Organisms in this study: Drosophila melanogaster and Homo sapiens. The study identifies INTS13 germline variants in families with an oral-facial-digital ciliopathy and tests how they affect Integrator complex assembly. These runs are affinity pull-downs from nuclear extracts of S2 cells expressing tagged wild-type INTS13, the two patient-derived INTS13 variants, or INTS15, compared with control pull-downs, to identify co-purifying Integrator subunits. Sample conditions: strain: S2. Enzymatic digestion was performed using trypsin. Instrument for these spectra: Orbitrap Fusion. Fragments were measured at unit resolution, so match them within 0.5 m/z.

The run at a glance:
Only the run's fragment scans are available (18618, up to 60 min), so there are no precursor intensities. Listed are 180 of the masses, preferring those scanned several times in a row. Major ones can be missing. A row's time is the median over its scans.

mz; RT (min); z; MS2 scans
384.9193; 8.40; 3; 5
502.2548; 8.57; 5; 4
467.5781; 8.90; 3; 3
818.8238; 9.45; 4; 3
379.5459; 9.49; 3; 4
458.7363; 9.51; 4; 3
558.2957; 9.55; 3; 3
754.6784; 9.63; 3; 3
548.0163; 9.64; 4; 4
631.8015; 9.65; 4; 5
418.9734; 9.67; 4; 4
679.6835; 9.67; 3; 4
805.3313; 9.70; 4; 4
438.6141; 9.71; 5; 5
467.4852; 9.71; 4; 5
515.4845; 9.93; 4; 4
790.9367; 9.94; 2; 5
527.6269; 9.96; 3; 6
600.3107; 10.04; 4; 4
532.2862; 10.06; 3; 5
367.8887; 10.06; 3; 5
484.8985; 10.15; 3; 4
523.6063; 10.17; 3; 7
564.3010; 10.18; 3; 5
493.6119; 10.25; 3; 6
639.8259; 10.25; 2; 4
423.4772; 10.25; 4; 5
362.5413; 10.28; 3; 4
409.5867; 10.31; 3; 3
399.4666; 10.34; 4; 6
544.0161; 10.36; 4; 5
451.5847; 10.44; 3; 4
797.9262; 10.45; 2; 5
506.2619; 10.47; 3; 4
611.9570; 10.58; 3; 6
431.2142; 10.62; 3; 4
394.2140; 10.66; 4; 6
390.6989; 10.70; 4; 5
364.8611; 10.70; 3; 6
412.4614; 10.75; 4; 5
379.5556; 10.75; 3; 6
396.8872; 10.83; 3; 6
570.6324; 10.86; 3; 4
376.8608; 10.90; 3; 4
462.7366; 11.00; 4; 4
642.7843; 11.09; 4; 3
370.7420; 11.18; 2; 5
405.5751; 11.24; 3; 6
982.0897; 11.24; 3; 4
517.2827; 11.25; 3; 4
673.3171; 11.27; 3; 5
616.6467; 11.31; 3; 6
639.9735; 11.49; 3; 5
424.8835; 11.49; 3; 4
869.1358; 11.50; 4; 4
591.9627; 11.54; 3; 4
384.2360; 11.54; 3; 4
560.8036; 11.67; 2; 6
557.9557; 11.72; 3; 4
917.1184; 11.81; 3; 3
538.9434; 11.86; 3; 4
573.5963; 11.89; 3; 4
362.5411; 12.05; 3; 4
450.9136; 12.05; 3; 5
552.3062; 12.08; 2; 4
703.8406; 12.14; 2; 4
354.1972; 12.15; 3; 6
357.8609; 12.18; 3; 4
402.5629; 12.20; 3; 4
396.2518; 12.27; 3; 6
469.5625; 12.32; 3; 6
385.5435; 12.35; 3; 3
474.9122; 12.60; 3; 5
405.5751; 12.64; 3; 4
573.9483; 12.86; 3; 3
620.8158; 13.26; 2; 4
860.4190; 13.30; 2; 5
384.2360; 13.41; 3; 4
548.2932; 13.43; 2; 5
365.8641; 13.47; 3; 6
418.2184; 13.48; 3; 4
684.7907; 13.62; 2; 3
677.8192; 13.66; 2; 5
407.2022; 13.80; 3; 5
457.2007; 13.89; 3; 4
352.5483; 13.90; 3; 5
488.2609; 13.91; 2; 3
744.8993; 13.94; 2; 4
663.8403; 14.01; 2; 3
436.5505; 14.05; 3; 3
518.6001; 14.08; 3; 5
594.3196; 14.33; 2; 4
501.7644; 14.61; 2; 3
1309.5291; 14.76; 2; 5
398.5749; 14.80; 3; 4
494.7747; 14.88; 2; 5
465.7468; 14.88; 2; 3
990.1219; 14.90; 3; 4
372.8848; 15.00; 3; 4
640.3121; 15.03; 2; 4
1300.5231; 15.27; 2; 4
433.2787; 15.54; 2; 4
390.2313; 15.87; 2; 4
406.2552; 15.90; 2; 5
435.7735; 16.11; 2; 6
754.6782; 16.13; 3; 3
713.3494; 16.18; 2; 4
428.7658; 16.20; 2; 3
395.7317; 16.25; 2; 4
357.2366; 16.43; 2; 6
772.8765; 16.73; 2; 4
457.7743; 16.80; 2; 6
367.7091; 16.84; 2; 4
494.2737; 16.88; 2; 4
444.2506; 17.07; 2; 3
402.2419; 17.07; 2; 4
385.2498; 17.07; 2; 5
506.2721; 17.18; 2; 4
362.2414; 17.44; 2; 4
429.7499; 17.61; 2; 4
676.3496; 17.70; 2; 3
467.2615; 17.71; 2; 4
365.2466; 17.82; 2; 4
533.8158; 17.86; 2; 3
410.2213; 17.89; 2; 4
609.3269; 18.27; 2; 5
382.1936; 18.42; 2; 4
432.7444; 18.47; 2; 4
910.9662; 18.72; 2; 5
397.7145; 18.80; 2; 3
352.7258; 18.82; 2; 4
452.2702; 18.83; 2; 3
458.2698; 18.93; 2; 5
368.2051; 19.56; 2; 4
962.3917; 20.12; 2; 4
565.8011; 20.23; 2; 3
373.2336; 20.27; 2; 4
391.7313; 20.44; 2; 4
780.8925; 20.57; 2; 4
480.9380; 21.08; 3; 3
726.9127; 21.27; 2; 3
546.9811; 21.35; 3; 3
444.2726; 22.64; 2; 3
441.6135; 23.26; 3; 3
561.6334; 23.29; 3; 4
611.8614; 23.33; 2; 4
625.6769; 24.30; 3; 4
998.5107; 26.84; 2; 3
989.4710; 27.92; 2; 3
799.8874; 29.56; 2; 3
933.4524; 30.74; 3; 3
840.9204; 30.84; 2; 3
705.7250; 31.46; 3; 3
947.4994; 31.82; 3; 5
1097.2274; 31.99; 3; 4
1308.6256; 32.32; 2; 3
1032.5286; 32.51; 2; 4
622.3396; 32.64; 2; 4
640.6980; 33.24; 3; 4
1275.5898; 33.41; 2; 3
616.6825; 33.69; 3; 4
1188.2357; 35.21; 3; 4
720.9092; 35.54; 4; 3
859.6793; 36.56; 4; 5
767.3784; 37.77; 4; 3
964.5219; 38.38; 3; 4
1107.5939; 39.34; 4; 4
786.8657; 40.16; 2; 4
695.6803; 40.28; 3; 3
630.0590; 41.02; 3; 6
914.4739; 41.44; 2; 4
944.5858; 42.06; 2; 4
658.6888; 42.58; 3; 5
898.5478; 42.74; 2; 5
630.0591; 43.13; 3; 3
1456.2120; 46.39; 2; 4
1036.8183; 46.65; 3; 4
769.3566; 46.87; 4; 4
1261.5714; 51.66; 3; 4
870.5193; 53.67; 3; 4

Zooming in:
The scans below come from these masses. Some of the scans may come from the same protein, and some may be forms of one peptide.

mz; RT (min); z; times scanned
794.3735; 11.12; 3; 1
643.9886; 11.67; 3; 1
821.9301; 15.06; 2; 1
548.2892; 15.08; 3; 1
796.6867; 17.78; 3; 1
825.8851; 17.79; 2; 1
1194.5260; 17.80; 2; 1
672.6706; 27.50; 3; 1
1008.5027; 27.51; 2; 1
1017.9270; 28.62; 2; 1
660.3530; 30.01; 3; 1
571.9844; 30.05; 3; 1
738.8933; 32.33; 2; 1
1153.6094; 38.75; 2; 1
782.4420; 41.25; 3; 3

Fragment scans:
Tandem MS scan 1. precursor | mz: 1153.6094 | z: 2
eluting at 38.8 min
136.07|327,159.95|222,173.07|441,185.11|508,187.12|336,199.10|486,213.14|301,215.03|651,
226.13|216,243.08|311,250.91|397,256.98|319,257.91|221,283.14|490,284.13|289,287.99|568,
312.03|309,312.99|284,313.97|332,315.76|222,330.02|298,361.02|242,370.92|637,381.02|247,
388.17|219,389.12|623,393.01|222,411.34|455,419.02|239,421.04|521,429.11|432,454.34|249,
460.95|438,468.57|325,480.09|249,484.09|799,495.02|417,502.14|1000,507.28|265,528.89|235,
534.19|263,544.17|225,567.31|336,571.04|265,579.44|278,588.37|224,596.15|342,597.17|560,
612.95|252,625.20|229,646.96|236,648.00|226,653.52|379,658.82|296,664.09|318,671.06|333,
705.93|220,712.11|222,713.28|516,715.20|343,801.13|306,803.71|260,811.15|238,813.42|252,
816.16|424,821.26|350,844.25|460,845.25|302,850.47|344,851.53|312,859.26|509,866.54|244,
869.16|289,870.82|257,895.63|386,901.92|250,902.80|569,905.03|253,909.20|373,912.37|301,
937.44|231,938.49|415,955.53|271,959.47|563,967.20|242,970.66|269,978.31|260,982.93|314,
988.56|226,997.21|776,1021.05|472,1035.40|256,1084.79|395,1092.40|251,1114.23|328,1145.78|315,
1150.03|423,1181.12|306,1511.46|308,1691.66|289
Possible sequences:
* TADTLLPTTLDADIVTAVNSFK - probable
Peak assignments: b2 = 173.07, b3 = 287.99, a4 = 361.02, y3 = 381.02, b4 = 389.12, b5-18 = 484.09, y4 = 495.02, b5 = 502.14, b6-18 = 597.17, b8 = 813.42, y17^2+ = 902.80, y18^2+ = 959.47, y16 = 1691.66

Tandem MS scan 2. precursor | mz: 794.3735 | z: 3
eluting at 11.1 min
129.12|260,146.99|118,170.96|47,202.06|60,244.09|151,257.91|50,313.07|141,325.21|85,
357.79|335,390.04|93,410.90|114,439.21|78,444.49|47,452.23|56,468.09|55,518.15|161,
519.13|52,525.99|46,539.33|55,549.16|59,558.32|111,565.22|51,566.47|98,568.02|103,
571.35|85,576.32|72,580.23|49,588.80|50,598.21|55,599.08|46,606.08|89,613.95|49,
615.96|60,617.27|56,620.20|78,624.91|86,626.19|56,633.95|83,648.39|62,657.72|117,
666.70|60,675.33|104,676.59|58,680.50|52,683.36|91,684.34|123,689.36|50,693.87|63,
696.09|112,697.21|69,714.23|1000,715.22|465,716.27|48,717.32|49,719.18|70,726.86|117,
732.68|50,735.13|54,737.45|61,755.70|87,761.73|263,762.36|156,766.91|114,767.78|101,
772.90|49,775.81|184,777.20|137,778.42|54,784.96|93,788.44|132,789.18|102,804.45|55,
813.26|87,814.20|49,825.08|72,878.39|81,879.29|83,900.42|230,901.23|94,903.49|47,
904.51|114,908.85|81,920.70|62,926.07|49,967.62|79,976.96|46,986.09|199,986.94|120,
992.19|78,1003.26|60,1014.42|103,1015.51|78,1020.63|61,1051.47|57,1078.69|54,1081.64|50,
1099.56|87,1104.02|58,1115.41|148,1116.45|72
Possible sequences:
* KDS[+79.9663]PGPGNSTSSATNSVPVKNEK - secure
Peak assignments: y1 = 146.99, b2 = 244.09, b3-98 = 313.07, y6^2+ = 357.79, y3 = 390.04, b3 = 410.90, y4 = 518.15, y4 isotope = 519.13, y10^2+ = 558.32, b5 = 565.22, b12^2+ = 598.21, y5 = 617.27, b13^2+ = 633.95, y20^3+ = 657.72, b14-18^2+ = 675.33, b14^2+ = 684.34, y6 = 714.23, y6 isotope = 715.22, b7 = 719.18, b8-98 = 735.13, precursor-98^3+ = 761.73, b16-18^2+ = 775.81, b16^2+ = 784.96, precursor-18^3+ = 788.44, y7 = 813.26, y7 isotope = 814.20, y8 = 900.42, y8 isotope = 901.23, y18^2+ = 908.85, y20^2+ = 986.09, b10-18 = 1003.26, y9 = 1014.42, y9 isotope = 1015.51, y21-98^2+ = 1020.63, y10 = 1115.41, y10 isotope = 1116.45

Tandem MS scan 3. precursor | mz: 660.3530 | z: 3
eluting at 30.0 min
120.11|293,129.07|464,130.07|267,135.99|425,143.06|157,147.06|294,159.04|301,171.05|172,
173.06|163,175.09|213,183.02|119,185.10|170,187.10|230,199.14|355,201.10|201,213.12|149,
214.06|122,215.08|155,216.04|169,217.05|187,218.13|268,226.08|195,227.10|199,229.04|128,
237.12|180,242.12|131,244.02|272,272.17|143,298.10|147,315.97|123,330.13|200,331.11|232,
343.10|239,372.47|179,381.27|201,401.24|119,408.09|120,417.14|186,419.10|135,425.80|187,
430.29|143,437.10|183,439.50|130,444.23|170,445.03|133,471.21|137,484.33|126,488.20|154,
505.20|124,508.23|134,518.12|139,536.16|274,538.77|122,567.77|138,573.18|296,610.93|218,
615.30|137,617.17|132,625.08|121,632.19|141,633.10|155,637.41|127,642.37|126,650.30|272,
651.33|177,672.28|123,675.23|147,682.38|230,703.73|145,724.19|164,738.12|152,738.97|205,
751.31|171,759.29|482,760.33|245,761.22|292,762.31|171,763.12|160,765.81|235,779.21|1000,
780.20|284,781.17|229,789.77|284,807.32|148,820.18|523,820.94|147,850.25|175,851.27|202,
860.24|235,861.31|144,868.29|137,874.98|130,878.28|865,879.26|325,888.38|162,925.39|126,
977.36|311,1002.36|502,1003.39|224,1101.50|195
Possible sequences:
* EVAHVNEVVNEVSELIAK - secure
Peak assignments: y1 = 147.06, y2 = 218.13, b2 = 229.04, y3 = 331.11, b4-18 = 419.10, b4 = 437.10, y4 = 444.23, b5-18 = 518.12, b5 = 536.16, y5 = 573.18, b11^2+ = 610.93, b6-18 = 632.19, b13^2+ = 703.73, y7 = 759.29, y7 isotope = 760.33, b7-18 = 761.22, b7-18 isotope = 762.31, b7 = 779.21, b7 isotope = 780.20, b8 = 878.28, b8 isotope = 879.26, y8 = 888.38, y17^2+ = 925.39, b9 = 977.36, y9 = 1002.36, y9 isotope = 1003.39, y10 = 1101.50

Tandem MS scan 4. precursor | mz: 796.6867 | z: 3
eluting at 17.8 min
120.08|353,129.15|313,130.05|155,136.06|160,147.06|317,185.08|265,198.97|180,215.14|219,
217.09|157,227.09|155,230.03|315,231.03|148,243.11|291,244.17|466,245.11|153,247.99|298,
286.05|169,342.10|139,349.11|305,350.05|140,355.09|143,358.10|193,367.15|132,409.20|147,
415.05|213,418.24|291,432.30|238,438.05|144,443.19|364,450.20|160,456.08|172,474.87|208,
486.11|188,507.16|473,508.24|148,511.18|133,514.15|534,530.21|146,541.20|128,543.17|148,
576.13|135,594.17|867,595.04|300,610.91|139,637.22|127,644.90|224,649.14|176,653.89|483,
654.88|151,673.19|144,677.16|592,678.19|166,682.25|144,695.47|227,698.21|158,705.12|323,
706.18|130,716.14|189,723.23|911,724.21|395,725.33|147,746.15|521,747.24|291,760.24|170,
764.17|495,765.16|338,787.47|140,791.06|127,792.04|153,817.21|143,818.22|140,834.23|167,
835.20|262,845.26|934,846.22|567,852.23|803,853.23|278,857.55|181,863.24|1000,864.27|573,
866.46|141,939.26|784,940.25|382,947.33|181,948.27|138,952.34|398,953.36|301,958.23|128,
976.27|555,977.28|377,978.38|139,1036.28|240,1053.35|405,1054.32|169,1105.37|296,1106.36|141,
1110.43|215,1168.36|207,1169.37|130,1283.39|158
Possible sequences:
* FSAHAYSVLEDDNSEESGTTTK - secure
Peak assignments: F immonium = 120.08, Y immonium = 136.06, y1 = 147.06, y2 = 247.99, y3 = 349.11, a4 = 415.05, b8^2+ = 432.30, b4 = 443.19, y4 = 450.20, a5 = 486.11, y5 = 507.16, y5 isotope = 508.24, b5 = 514.15, y6 = 594.17, y6 isotope = 595.04, b11^2+ = 610.91, a6 = 649.14, b6 = 677.16, b6 isotope = 678.19, b13-18^2+ = 716.14, y7 = 723.23, y7 isotope = 724.21, b7-18 = 746.15, b7-18 isotope = 747.24, b7 = 764.17, y8-18 = 834.23, b8-18 = 845.26, b8-18 isotope = 846.22, y8 = 852.23, y8 isotope = 853.23, b8 = 863.24, b8 isotope = 864.27, y9 = 939.26, y9 isotope = 940.25, b9 = 976.27, b9 isotope = 977.28, y10-17 = 1036.28, y10 = 1053.35, y10 isotope = 1054.32, b10 = 1105.37, b10 isotope = 1106.36, y11 = 1168.36, y11 isotope = 1169.37, y12 = 1283.39

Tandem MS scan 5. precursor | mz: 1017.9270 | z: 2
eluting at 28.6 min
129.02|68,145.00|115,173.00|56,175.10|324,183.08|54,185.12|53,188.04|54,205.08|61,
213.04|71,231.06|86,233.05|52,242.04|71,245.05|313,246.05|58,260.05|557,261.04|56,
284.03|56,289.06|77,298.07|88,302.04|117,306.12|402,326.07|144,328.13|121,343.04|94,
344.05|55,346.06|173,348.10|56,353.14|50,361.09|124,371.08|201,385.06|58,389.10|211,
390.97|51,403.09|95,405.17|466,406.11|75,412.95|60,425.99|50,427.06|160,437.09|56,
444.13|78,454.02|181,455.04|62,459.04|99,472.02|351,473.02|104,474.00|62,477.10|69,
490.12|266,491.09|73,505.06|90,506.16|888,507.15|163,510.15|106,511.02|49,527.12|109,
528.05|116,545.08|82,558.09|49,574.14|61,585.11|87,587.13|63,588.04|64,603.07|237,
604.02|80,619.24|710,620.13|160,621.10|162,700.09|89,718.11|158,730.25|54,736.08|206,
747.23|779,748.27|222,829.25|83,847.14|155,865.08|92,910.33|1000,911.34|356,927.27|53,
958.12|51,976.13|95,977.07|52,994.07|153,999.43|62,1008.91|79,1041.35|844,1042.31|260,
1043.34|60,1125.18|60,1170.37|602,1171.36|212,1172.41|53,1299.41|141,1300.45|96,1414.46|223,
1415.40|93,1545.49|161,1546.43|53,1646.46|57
Possible sequences:
* SGDETMDEEMYQLTVMR - secure
Peak assignments: b2 = 145.00, y1 = 175.10, b3-18 = 242.04, b3 = 260.05, y2-17 = 289.06, y2 = 306.12, a4 = 361.09, b4-18 = 371.08, b4 = 389.10, y3 = 405.17, y3 isotope = 406.11, b5-18 = 472.02, b5-18 isotope = 473.02, b5 = 490.12, b5 isotope = 491.09, y4 = 506.16, y4 isotope = 507.15, b6-18 = 603.07, b6-18 isotope = 604.02, y5 = 619.24, y5 isotope = 620.13, b6 = 621.10, b7-18 = 718.11, y6-17 = 730.25, b7 = 736.08, y6 = 747.23, y6 isotope = 748.27, b8-18 = 847.14, b8 = 865.08, y7 = 910.33, y7 isotope = 911.34, b9-18 = 976.13, b9-18 isotope = 977.07, b9 = 994.07, precursor-18^2+ = 1008.91, y8 = 1041.35, y8 isotope = 1042.31, b10 = 1125.18, y9 = 1170.37, y9 isotope = 1171.36, y10 = 1299.41, y10 isotope = 1300.45, y11 = 1414.46, y11 isotope = 1415.40, y12 = 1545.49, y12 isotope = 1546.43, y13 = 1646.46

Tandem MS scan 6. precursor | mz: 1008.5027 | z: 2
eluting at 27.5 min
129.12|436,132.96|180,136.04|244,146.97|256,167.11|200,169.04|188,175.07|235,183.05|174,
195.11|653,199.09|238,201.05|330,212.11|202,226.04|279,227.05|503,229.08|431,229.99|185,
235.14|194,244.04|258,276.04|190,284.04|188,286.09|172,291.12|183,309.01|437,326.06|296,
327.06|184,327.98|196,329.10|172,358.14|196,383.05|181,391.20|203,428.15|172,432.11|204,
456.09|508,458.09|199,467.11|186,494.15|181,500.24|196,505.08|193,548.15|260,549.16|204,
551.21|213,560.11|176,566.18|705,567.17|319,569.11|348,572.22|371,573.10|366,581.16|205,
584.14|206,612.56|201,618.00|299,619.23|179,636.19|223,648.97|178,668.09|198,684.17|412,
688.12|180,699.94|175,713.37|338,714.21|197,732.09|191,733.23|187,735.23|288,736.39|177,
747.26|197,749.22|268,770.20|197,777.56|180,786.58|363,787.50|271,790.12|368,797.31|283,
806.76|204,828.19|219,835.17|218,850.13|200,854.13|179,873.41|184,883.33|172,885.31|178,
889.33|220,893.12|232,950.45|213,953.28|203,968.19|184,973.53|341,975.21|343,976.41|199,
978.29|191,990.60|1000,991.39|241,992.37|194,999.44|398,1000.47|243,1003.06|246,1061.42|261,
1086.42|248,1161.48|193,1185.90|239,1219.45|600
Possible sequences:
* GHNFLDLGTATVLENQMR - secure
Peak assignments: a2 = 167.11, y1 = 175.07, b2 = 195.11, b3-18 = 291.12, b3 = 309.01, a4 = 428.15, b4 = 456.09, y4 = 548.15, b5-18 = 551.21, b5 = 569.11, b6 = 684.17, y6 = 790.12, b7 = 797.31, y7 = 889.33, y8 = 990.60, precursor-18^2+ = 999.44, y9 = 1061.42, y11 = 1219.45

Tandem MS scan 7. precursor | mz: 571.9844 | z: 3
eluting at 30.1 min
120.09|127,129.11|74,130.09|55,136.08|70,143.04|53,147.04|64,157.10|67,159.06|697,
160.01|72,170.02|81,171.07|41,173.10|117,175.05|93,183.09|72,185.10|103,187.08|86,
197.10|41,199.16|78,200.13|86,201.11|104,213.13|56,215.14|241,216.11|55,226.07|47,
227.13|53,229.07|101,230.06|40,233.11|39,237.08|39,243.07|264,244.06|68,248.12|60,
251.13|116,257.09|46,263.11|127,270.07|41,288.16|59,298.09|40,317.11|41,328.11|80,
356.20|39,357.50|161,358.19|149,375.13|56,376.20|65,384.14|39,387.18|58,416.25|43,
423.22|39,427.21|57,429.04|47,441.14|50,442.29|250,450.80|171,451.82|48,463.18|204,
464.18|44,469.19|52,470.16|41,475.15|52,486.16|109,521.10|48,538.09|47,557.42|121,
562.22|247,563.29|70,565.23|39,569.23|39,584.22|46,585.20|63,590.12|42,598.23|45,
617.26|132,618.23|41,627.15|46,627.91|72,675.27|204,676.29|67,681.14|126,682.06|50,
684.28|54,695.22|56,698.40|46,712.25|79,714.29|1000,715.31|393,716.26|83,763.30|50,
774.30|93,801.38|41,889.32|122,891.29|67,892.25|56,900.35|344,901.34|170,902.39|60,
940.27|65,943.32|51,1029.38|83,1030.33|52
Possible sequences:
* AQGVLENLDVLVSQTK - secure
Peak assignments: y1 = 147.04, b2 = 200.13, a3 = 229.07, y2 = 248.12, b3 = 257.09, a4 = 328.11, b4 = 356.20, y3-18 = 358.19, y3 = 376.20, y4 = 463.18, y4 isotope = 464.18, b5 = 469.19, y5 = 562.22, y5 isotope = 563.29, b6 = 598.23, b12-18^2+ = 617.26, y6 = 675.27, y6 isotope = 676.29, b7 = 712.25, y7 = 774.30, y8 = 889.32, b9 = 940.27

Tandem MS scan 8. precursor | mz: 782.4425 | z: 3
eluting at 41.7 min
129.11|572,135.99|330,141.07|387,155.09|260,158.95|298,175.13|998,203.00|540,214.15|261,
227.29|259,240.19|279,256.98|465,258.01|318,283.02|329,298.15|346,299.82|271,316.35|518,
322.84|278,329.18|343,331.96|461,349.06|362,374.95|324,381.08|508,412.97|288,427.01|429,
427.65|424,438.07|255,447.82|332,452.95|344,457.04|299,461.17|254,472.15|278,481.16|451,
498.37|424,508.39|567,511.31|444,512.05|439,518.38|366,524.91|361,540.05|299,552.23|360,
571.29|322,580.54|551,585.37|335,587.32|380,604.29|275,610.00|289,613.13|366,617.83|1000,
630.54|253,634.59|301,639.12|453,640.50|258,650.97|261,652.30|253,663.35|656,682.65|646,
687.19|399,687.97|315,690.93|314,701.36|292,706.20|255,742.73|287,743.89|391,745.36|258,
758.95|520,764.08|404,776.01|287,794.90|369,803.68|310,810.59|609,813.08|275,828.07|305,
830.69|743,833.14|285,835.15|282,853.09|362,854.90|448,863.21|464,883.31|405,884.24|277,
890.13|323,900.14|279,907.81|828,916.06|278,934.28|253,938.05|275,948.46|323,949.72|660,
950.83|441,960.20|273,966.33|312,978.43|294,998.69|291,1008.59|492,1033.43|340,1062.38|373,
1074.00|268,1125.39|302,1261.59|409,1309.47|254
Possible sequences: unassigned

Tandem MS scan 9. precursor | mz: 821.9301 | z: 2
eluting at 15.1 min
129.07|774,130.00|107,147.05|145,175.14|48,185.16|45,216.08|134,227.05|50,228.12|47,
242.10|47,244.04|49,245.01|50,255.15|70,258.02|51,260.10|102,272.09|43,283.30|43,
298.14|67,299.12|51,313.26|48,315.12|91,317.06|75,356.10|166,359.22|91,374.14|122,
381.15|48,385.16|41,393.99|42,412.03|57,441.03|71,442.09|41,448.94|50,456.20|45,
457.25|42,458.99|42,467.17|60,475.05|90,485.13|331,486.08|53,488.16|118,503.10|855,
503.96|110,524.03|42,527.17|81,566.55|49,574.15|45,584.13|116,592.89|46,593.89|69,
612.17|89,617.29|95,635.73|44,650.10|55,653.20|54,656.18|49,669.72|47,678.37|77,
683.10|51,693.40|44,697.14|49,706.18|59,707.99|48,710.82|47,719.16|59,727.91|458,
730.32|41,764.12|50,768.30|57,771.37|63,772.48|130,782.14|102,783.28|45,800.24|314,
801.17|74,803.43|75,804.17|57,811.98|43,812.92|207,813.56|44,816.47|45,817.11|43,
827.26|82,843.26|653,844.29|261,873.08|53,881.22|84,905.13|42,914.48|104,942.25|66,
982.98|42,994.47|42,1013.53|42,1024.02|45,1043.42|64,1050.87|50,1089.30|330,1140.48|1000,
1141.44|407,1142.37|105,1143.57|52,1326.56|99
Possible sequences:
* TSKGEPTVPEEEVIK - secure
Peak assignments: y1-18 = 129.07, y1 = 147.05, y2-18 = 242.10, y2 = 260.10, b3 = 317.06, b4-18 = 356.10, y3 = 359.22, b4 = 374.14, a5 = 475.05, b5-18 = 485.13, y4 = 488.16, b5 = 503.10, b5 isotope = 503.96, y5 = 617.29, y13^2+ = 727.91, b8 = 800.24, b8 isotope = 801.17, precursor-18^2+ = 812.92, y7 = 843.26, y7 isotope = 844.29, y9 = 1043.42, y10 = 1140.48, y10 isotope = 1141.44, y12 = 1326.56

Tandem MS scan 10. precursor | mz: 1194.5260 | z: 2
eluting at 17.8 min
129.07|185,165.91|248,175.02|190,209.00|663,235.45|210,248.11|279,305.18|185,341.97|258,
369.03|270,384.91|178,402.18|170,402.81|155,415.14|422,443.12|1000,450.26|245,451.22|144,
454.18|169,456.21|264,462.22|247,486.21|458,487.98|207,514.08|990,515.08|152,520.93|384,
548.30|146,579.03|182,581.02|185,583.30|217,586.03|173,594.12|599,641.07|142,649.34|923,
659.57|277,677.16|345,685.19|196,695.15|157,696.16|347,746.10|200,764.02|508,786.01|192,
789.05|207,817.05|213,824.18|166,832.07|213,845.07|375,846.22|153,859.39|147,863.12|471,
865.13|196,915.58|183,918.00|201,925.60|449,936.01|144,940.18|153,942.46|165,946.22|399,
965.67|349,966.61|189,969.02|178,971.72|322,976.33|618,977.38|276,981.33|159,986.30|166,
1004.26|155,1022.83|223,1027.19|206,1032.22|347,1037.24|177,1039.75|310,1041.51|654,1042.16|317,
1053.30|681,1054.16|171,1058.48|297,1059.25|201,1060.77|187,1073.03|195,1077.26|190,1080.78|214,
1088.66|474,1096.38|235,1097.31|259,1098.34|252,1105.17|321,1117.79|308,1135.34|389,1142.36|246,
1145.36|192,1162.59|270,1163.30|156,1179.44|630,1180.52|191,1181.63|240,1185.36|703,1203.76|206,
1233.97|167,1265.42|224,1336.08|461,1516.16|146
The same neutral mass as scan 4, in a different charge state and at about the same time. Shared peaks include scan 4's b5, b6, b8, b9, y2, y4, y6 and y10.
Possible sequences:
* FSAHAYSVLEDDNSEESGTTTK - secure
Peak assignments: y2 = 248.11, b4 = 443.12, y4 = 450.26, b5 = 514.08, b5 isotope = 515.08, y6 = 594.12, b6 = 677.16, b7-18 = 746.10, b8 = 863.12, b9 = 976.33, b9 isotope = 977.38, y10 = 1053.30, y10 isotope = 1054.16, precursor-18^2+ = 1185.36

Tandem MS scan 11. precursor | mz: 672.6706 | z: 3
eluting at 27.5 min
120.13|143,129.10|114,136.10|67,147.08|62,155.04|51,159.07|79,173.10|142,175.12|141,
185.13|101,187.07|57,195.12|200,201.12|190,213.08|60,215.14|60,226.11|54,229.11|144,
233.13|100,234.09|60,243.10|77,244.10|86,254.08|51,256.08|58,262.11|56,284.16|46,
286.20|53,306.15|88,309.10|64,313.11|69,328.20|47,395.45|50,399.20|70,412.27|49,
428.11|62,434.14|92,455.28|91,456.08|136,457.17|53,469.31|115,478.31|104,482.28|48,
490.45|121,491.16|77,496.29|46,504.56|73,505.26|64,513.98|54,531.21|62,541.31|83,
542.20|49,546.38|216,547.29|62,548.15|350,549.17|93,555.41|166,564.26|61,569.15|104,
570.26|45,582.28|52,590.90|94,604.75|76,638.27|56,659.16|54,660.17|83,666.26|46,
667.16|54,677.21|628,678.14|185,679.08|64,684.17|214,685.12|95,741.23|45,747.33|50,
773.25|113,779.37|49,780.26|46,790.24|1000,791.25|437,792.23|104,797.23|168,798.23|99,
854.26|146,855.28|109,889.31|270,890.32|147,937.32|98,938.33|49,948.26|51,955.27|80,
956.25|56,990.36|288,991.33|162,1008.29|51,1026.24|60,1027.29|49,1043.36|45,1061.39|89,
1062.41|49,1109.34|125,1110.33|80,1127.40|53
The same neutral mass as scan 6, in a different charge state and at about the same time. Recurring here: scan 6's b6, b7, y1, y4, y6, y7, y8 and y9.
Possible sequences:
* GHNFLDLGTATVLENQMR - secure
Peak assignments: y1 = 175.12, y2 = 306.15, b3 = 309.10, y3 = 434.14, b4 = 456.08, b4 isotope = 457.17, b9-18^2+ = 469.31, b9^2+ = 478.31, y4 = 548.15, y4 isotope = 549.17, b11^2+ = 564.26, b5 = 569.15, b5 isotope = 570.26, y5-18 = 659.16, y5-17 = 660.17, y5 = 677.21, y5 isotope = 678.14, b6 = 684.17, b6 isotope = 685.12, y6-17 = 773.25, y6 = 790.24, y6 isotope = 791.25, b7 = 797.23, b7 isotope = 798.23, b8 = 854.26, y7 = 889.31, y7 isotope = 890.32, b9-18 = 937.32, b9 = 955.27, b9 isotope = 956.25, y8 = 990.36, y8 isotope = 991.33, y9-18 = 1043.36, y9 = 1061.39, y9 isotope = 1062.41, b11 = 1127.40

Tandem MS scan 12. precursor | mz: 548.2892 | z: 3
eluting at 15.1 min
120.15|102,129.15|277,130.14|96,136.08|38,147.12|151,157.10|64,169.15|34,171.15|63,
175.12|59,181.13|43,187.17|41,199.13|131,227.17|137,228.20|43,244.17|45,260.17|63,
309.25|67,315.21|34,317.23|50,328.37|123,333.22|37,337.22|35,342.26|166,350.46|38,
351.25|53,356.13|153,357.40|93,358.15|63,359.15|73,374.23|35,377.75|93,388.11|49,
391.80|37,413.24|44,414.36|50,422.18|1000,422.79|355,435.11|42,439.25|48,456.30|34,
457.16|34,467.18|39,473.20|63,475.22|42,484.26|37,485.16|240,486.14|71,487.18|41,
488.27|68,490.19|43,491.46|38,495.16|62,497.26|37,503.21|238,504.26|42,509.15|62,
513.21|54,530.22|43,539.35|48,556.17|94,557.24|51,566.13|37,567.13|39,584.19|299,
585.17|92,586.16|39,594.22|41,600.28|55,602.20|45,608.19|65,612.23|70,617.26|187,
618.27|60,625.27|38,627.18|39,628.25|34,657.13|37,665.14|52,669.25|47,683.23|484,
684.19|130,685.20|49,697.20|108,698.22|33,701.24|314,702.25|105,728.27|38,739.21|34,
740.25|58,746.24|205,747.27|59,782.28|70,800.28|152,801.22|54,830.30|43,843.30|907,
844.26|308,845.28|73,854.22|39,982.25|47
The same neutral mass as scan 9, at another charge and at about the same time. Shared peaks include scan 9's b5, b8, y1, y2, y3, y4, y5 and y7.
Possible sequences:
* TSKGEPTVPEEEVIK - secure
Peak assignments: y1-18 = 129.15, y1 = 147.12, y2 = 260.17, b3 = 317.23, b7-18^2+ or y3-17 = 342.26, b4-18 = 356.13, y3 = 359.15, y7^2+ = 422.18, b5-18 = 485.16, y4 = 488.27, b5 = 503.21, b5 isotope = 504.26, y5 = 617.26, y5 isotope = 618.27, b13-18^2+ or b7-18 = 683.23, b7 = 701.24, b7 isotope = 702.25, y6 = 746.24, y6 isotope = 747.27, b8 = 800.28, b8 isotope = 801.22, y7 = 843.30, y7 isotope = 844.26

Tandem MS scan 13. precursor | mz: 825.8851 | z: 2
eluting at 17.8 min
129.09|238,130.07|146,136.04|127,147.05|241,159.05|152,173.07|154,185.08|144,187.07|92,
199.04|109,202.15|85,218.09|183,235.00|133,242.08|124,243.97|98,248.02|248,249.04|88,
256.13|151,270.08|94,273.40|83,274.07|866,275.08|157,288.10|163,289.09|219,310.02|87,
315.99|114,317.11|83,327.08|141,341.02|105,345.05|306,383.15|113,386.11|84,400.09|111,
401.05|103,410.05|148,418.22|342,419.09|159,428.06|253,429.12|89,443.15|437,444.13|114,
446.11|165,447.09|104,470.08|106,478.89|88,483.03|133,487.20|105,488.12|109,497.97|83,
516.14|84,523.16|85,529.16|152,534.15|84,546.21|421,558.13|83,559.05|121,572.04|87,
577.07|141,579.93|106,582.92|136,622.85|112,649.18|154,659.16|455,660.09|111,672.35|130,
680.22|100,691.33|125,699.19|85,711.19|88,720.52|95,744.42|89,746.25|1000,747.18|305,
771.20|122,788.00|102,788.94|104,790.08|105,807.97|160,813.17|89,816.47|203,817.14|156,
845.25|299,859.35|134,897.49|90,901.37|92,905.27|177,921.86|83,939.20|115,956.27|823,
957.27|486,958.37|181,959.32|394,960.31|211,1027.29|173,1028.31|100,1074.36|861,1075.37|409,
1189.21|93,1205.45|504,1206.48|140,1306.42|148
Possible sequences:
* TGDATMDNVSLQEAAK - secure
Peak assignments: y1 = 147.05, b2 = 159.05, y2 = 218.09, b3 = 274.07, y3 = 289.09, b4-18 = 327.08, b4 = 345.05, y4-18 = 400.09, y4 = 418.22, b5-18 = 428.06, b5-18 isotope = 429.12, b5 = 446.11, y5 = 546.21, b6-18 = 559.05, b6 = 577.07, y6 = 659.16, y6 isotope = 660.09, y7 = 746.25, y7 isotope = 747.18, y8 = 845.25, b9 = 905.27, y9 = 959.32, y9 isotope = 960.31, y10 = 1074.36, y10 isotope = 1075.37, y11 = 1205.45, y11 isotope = 1206.48, y12 = 1306.42

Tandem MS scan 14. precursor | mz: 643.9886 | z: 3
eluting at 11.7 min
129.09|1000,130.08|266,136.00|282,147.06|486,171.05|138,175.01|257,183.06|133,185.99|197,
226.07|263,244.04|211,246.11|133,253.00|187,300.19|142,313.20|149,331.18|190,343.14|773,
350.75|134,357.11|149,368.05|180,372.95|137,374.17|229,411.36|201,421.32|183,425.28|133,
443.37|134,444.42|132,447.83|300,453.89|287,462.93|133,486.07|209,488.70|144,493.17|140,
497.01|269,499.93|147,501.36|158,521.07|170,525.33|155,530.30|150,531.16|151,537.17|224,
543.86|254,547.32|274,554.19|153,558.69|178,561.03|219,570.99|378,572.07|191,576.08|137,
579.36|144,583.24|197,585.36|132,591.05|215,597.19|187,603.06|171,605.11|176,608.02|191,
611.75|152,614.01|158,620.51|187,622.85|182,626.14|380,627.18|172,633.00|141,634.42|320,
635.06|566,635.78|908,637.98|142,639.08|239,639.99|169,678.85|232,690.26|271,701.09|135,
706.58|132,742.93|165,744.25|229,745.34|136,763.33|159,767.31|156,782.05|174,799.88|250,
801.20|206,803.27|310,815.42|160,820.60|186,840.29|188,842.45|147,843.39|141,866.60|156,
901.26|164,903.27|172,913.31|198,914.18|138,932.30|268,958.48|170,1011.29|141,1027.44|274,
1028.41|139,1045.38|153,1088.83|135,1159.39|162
Possible sequences:
* KDSPGPGNSTSSATNSVPVK - secure
Peak assignments: y1-18 = 129.09, y1 = 147.06, b2 = 244.04, y2 = 246.11, b3 = 331.18, y3 = 343.14, b14-17^2+ or b14-18^2+ = 635.78, b7 = 639.08, y7 = 744.25, y7 isotope = 745.34, y8 = 815.42, b9 = 840.29, y19^2+ = 901.26

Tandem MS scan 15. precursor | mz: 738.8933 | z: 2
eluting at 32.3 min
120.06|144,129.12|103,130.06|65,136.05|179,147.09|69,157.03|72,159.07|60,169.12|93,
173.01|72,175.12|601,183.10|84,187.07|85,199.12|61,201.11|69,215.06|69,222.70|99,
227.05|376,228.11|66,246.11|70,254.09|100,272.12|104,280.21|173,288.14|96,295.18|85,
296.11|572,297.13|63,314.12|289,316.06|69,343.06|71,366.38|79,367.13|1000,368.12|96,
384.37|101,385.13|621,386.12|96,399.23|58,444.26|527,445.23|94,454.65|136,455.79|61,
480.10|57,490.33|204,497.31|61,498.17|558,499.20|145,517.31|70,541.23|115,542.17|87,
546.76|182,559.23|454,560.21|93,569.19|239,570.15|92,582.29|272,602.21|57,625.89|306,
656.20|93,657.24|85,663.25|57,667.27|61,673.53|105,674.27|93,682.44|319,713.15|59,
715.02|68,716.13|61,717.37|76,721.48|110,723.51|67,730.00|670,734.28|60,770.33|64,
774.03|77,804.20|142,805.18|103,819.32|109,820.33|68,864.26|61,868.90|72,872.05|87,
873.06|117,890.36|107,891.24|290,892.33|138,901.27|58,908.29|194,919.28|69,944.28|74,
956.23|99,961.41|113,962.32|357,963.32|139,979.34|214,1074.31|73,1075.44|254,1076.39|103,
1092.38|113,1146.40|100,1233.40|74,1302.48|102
Possible sequences:
* [+42.0106]-ALSALASFDDLRR - secure
Peak assignments: F immonium = 120.06, y1-18 = 157.03, y1 = 175.12, a2 = 199.12, b2 = 227.05, b3-18 = 296.11, b3 = 314.12, b4-18 = 367.13, b4-18 isotope = 368.12, b4 = 385.13, b4 isotope = 386.12, y3 = 444.26, y3 isotope = 445.23, y7^2+ = 454.65, b5-18 = 480.10, y8^2+ = 490.33, b5 = 498.17, b5 isotope = 499.20, y4-18 or a6 = 541.23, y9^2+ = 546.76, y4 = 559.23, y4 isotope = 560.21, b6 = 569.19, b6 isotope = 570.15, y10^2+ = 582.29, y11^2+ = 625.89, b7 = 656.20, y5 = 674.27, y12^2+ = 682.44, precursor-18^2+ = 730.00, y7-18 or a9 = 890.36, y7 = 908.29, y8-18 = 961.41, y8 = 979.34, y9-17 = 1075.44, y9-17 isotope = 1076.39, y9 = 1092.38, b11 = 1146.40, b12 = 1302.48

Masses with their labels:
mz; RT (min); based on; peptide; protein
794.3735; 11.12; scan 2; KDS[+79.9663]PGPGNSTSSATNSVPVKNEK; Bre1
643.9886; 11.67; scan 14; KDSPGPGNSTSSATNSVPVK; Bre1
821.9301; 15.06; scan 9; TSKGEPTVPEEEVIK; eIF3h
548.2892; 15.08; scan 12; TSKGEPTVPEEEVIK; eIF3h
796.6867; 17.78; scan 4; FSAHAYSVLEDDNSEESGTTTK; Srp68
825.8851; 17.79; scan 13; TGDATMDNVSLQEAAK; Uncharacterized protein, isoform D (E1JIH4)
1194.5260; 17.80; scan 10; FSAHAYSVLEDDNSEESGTTTK; Srp68
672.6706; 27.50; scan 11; GHNFLDLGTATVLENQMR; eIF3h
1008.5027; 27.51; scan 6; GHNFLDLGTATVLENQMR; eIF3h
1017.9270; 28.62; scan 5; SGDETMDEEMYQLTVMR; eIF3h
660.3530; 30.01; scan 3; EVAHVNEVVNEVSELIAK; Uncharacterized protein, isoform D (E1JIH4)
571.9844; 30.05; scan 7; AQGVLENLDVLVSQTK; Srp68
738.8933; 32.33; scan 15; [+42.0106]-ALSALASFDDLRR; tum
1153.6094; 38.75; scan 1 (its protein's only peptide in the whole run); TADTLLPTTLDADIVTAVNSFK; yem (rests on one peptide)
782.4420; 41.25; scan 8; unknown; -

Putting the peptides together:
- Scans 2 and 14: 2 peptides of E3 ubiquitin-protein ligase Bre1 (Bre1, Q9VRP9). These scans cover residues 630-652 of its 1044 residues.
- Scans 3 and 13: 2 peptides of Uncharacterized protein, isoform D (Dmel\CG8478, E1JIH4). These scans cover residues 175-190 and 229-246 of its 576 residues.
- Scans 4, 7 and 10: 2 peptides of Signal recognition particle subunit SRP68 (Srp68, Q9VSS2). These scans cover residues 243-258 and 496-517 of its 604 residues.
- Scans 5, 6, 9, 11 and 12: 3 peptides of Eukaryotic translation initiation factor 3 subunit H (eIF3h, Q9U9Q4). These scans cover residues 70-86, 208-225 and 270-284 of its 338 residues.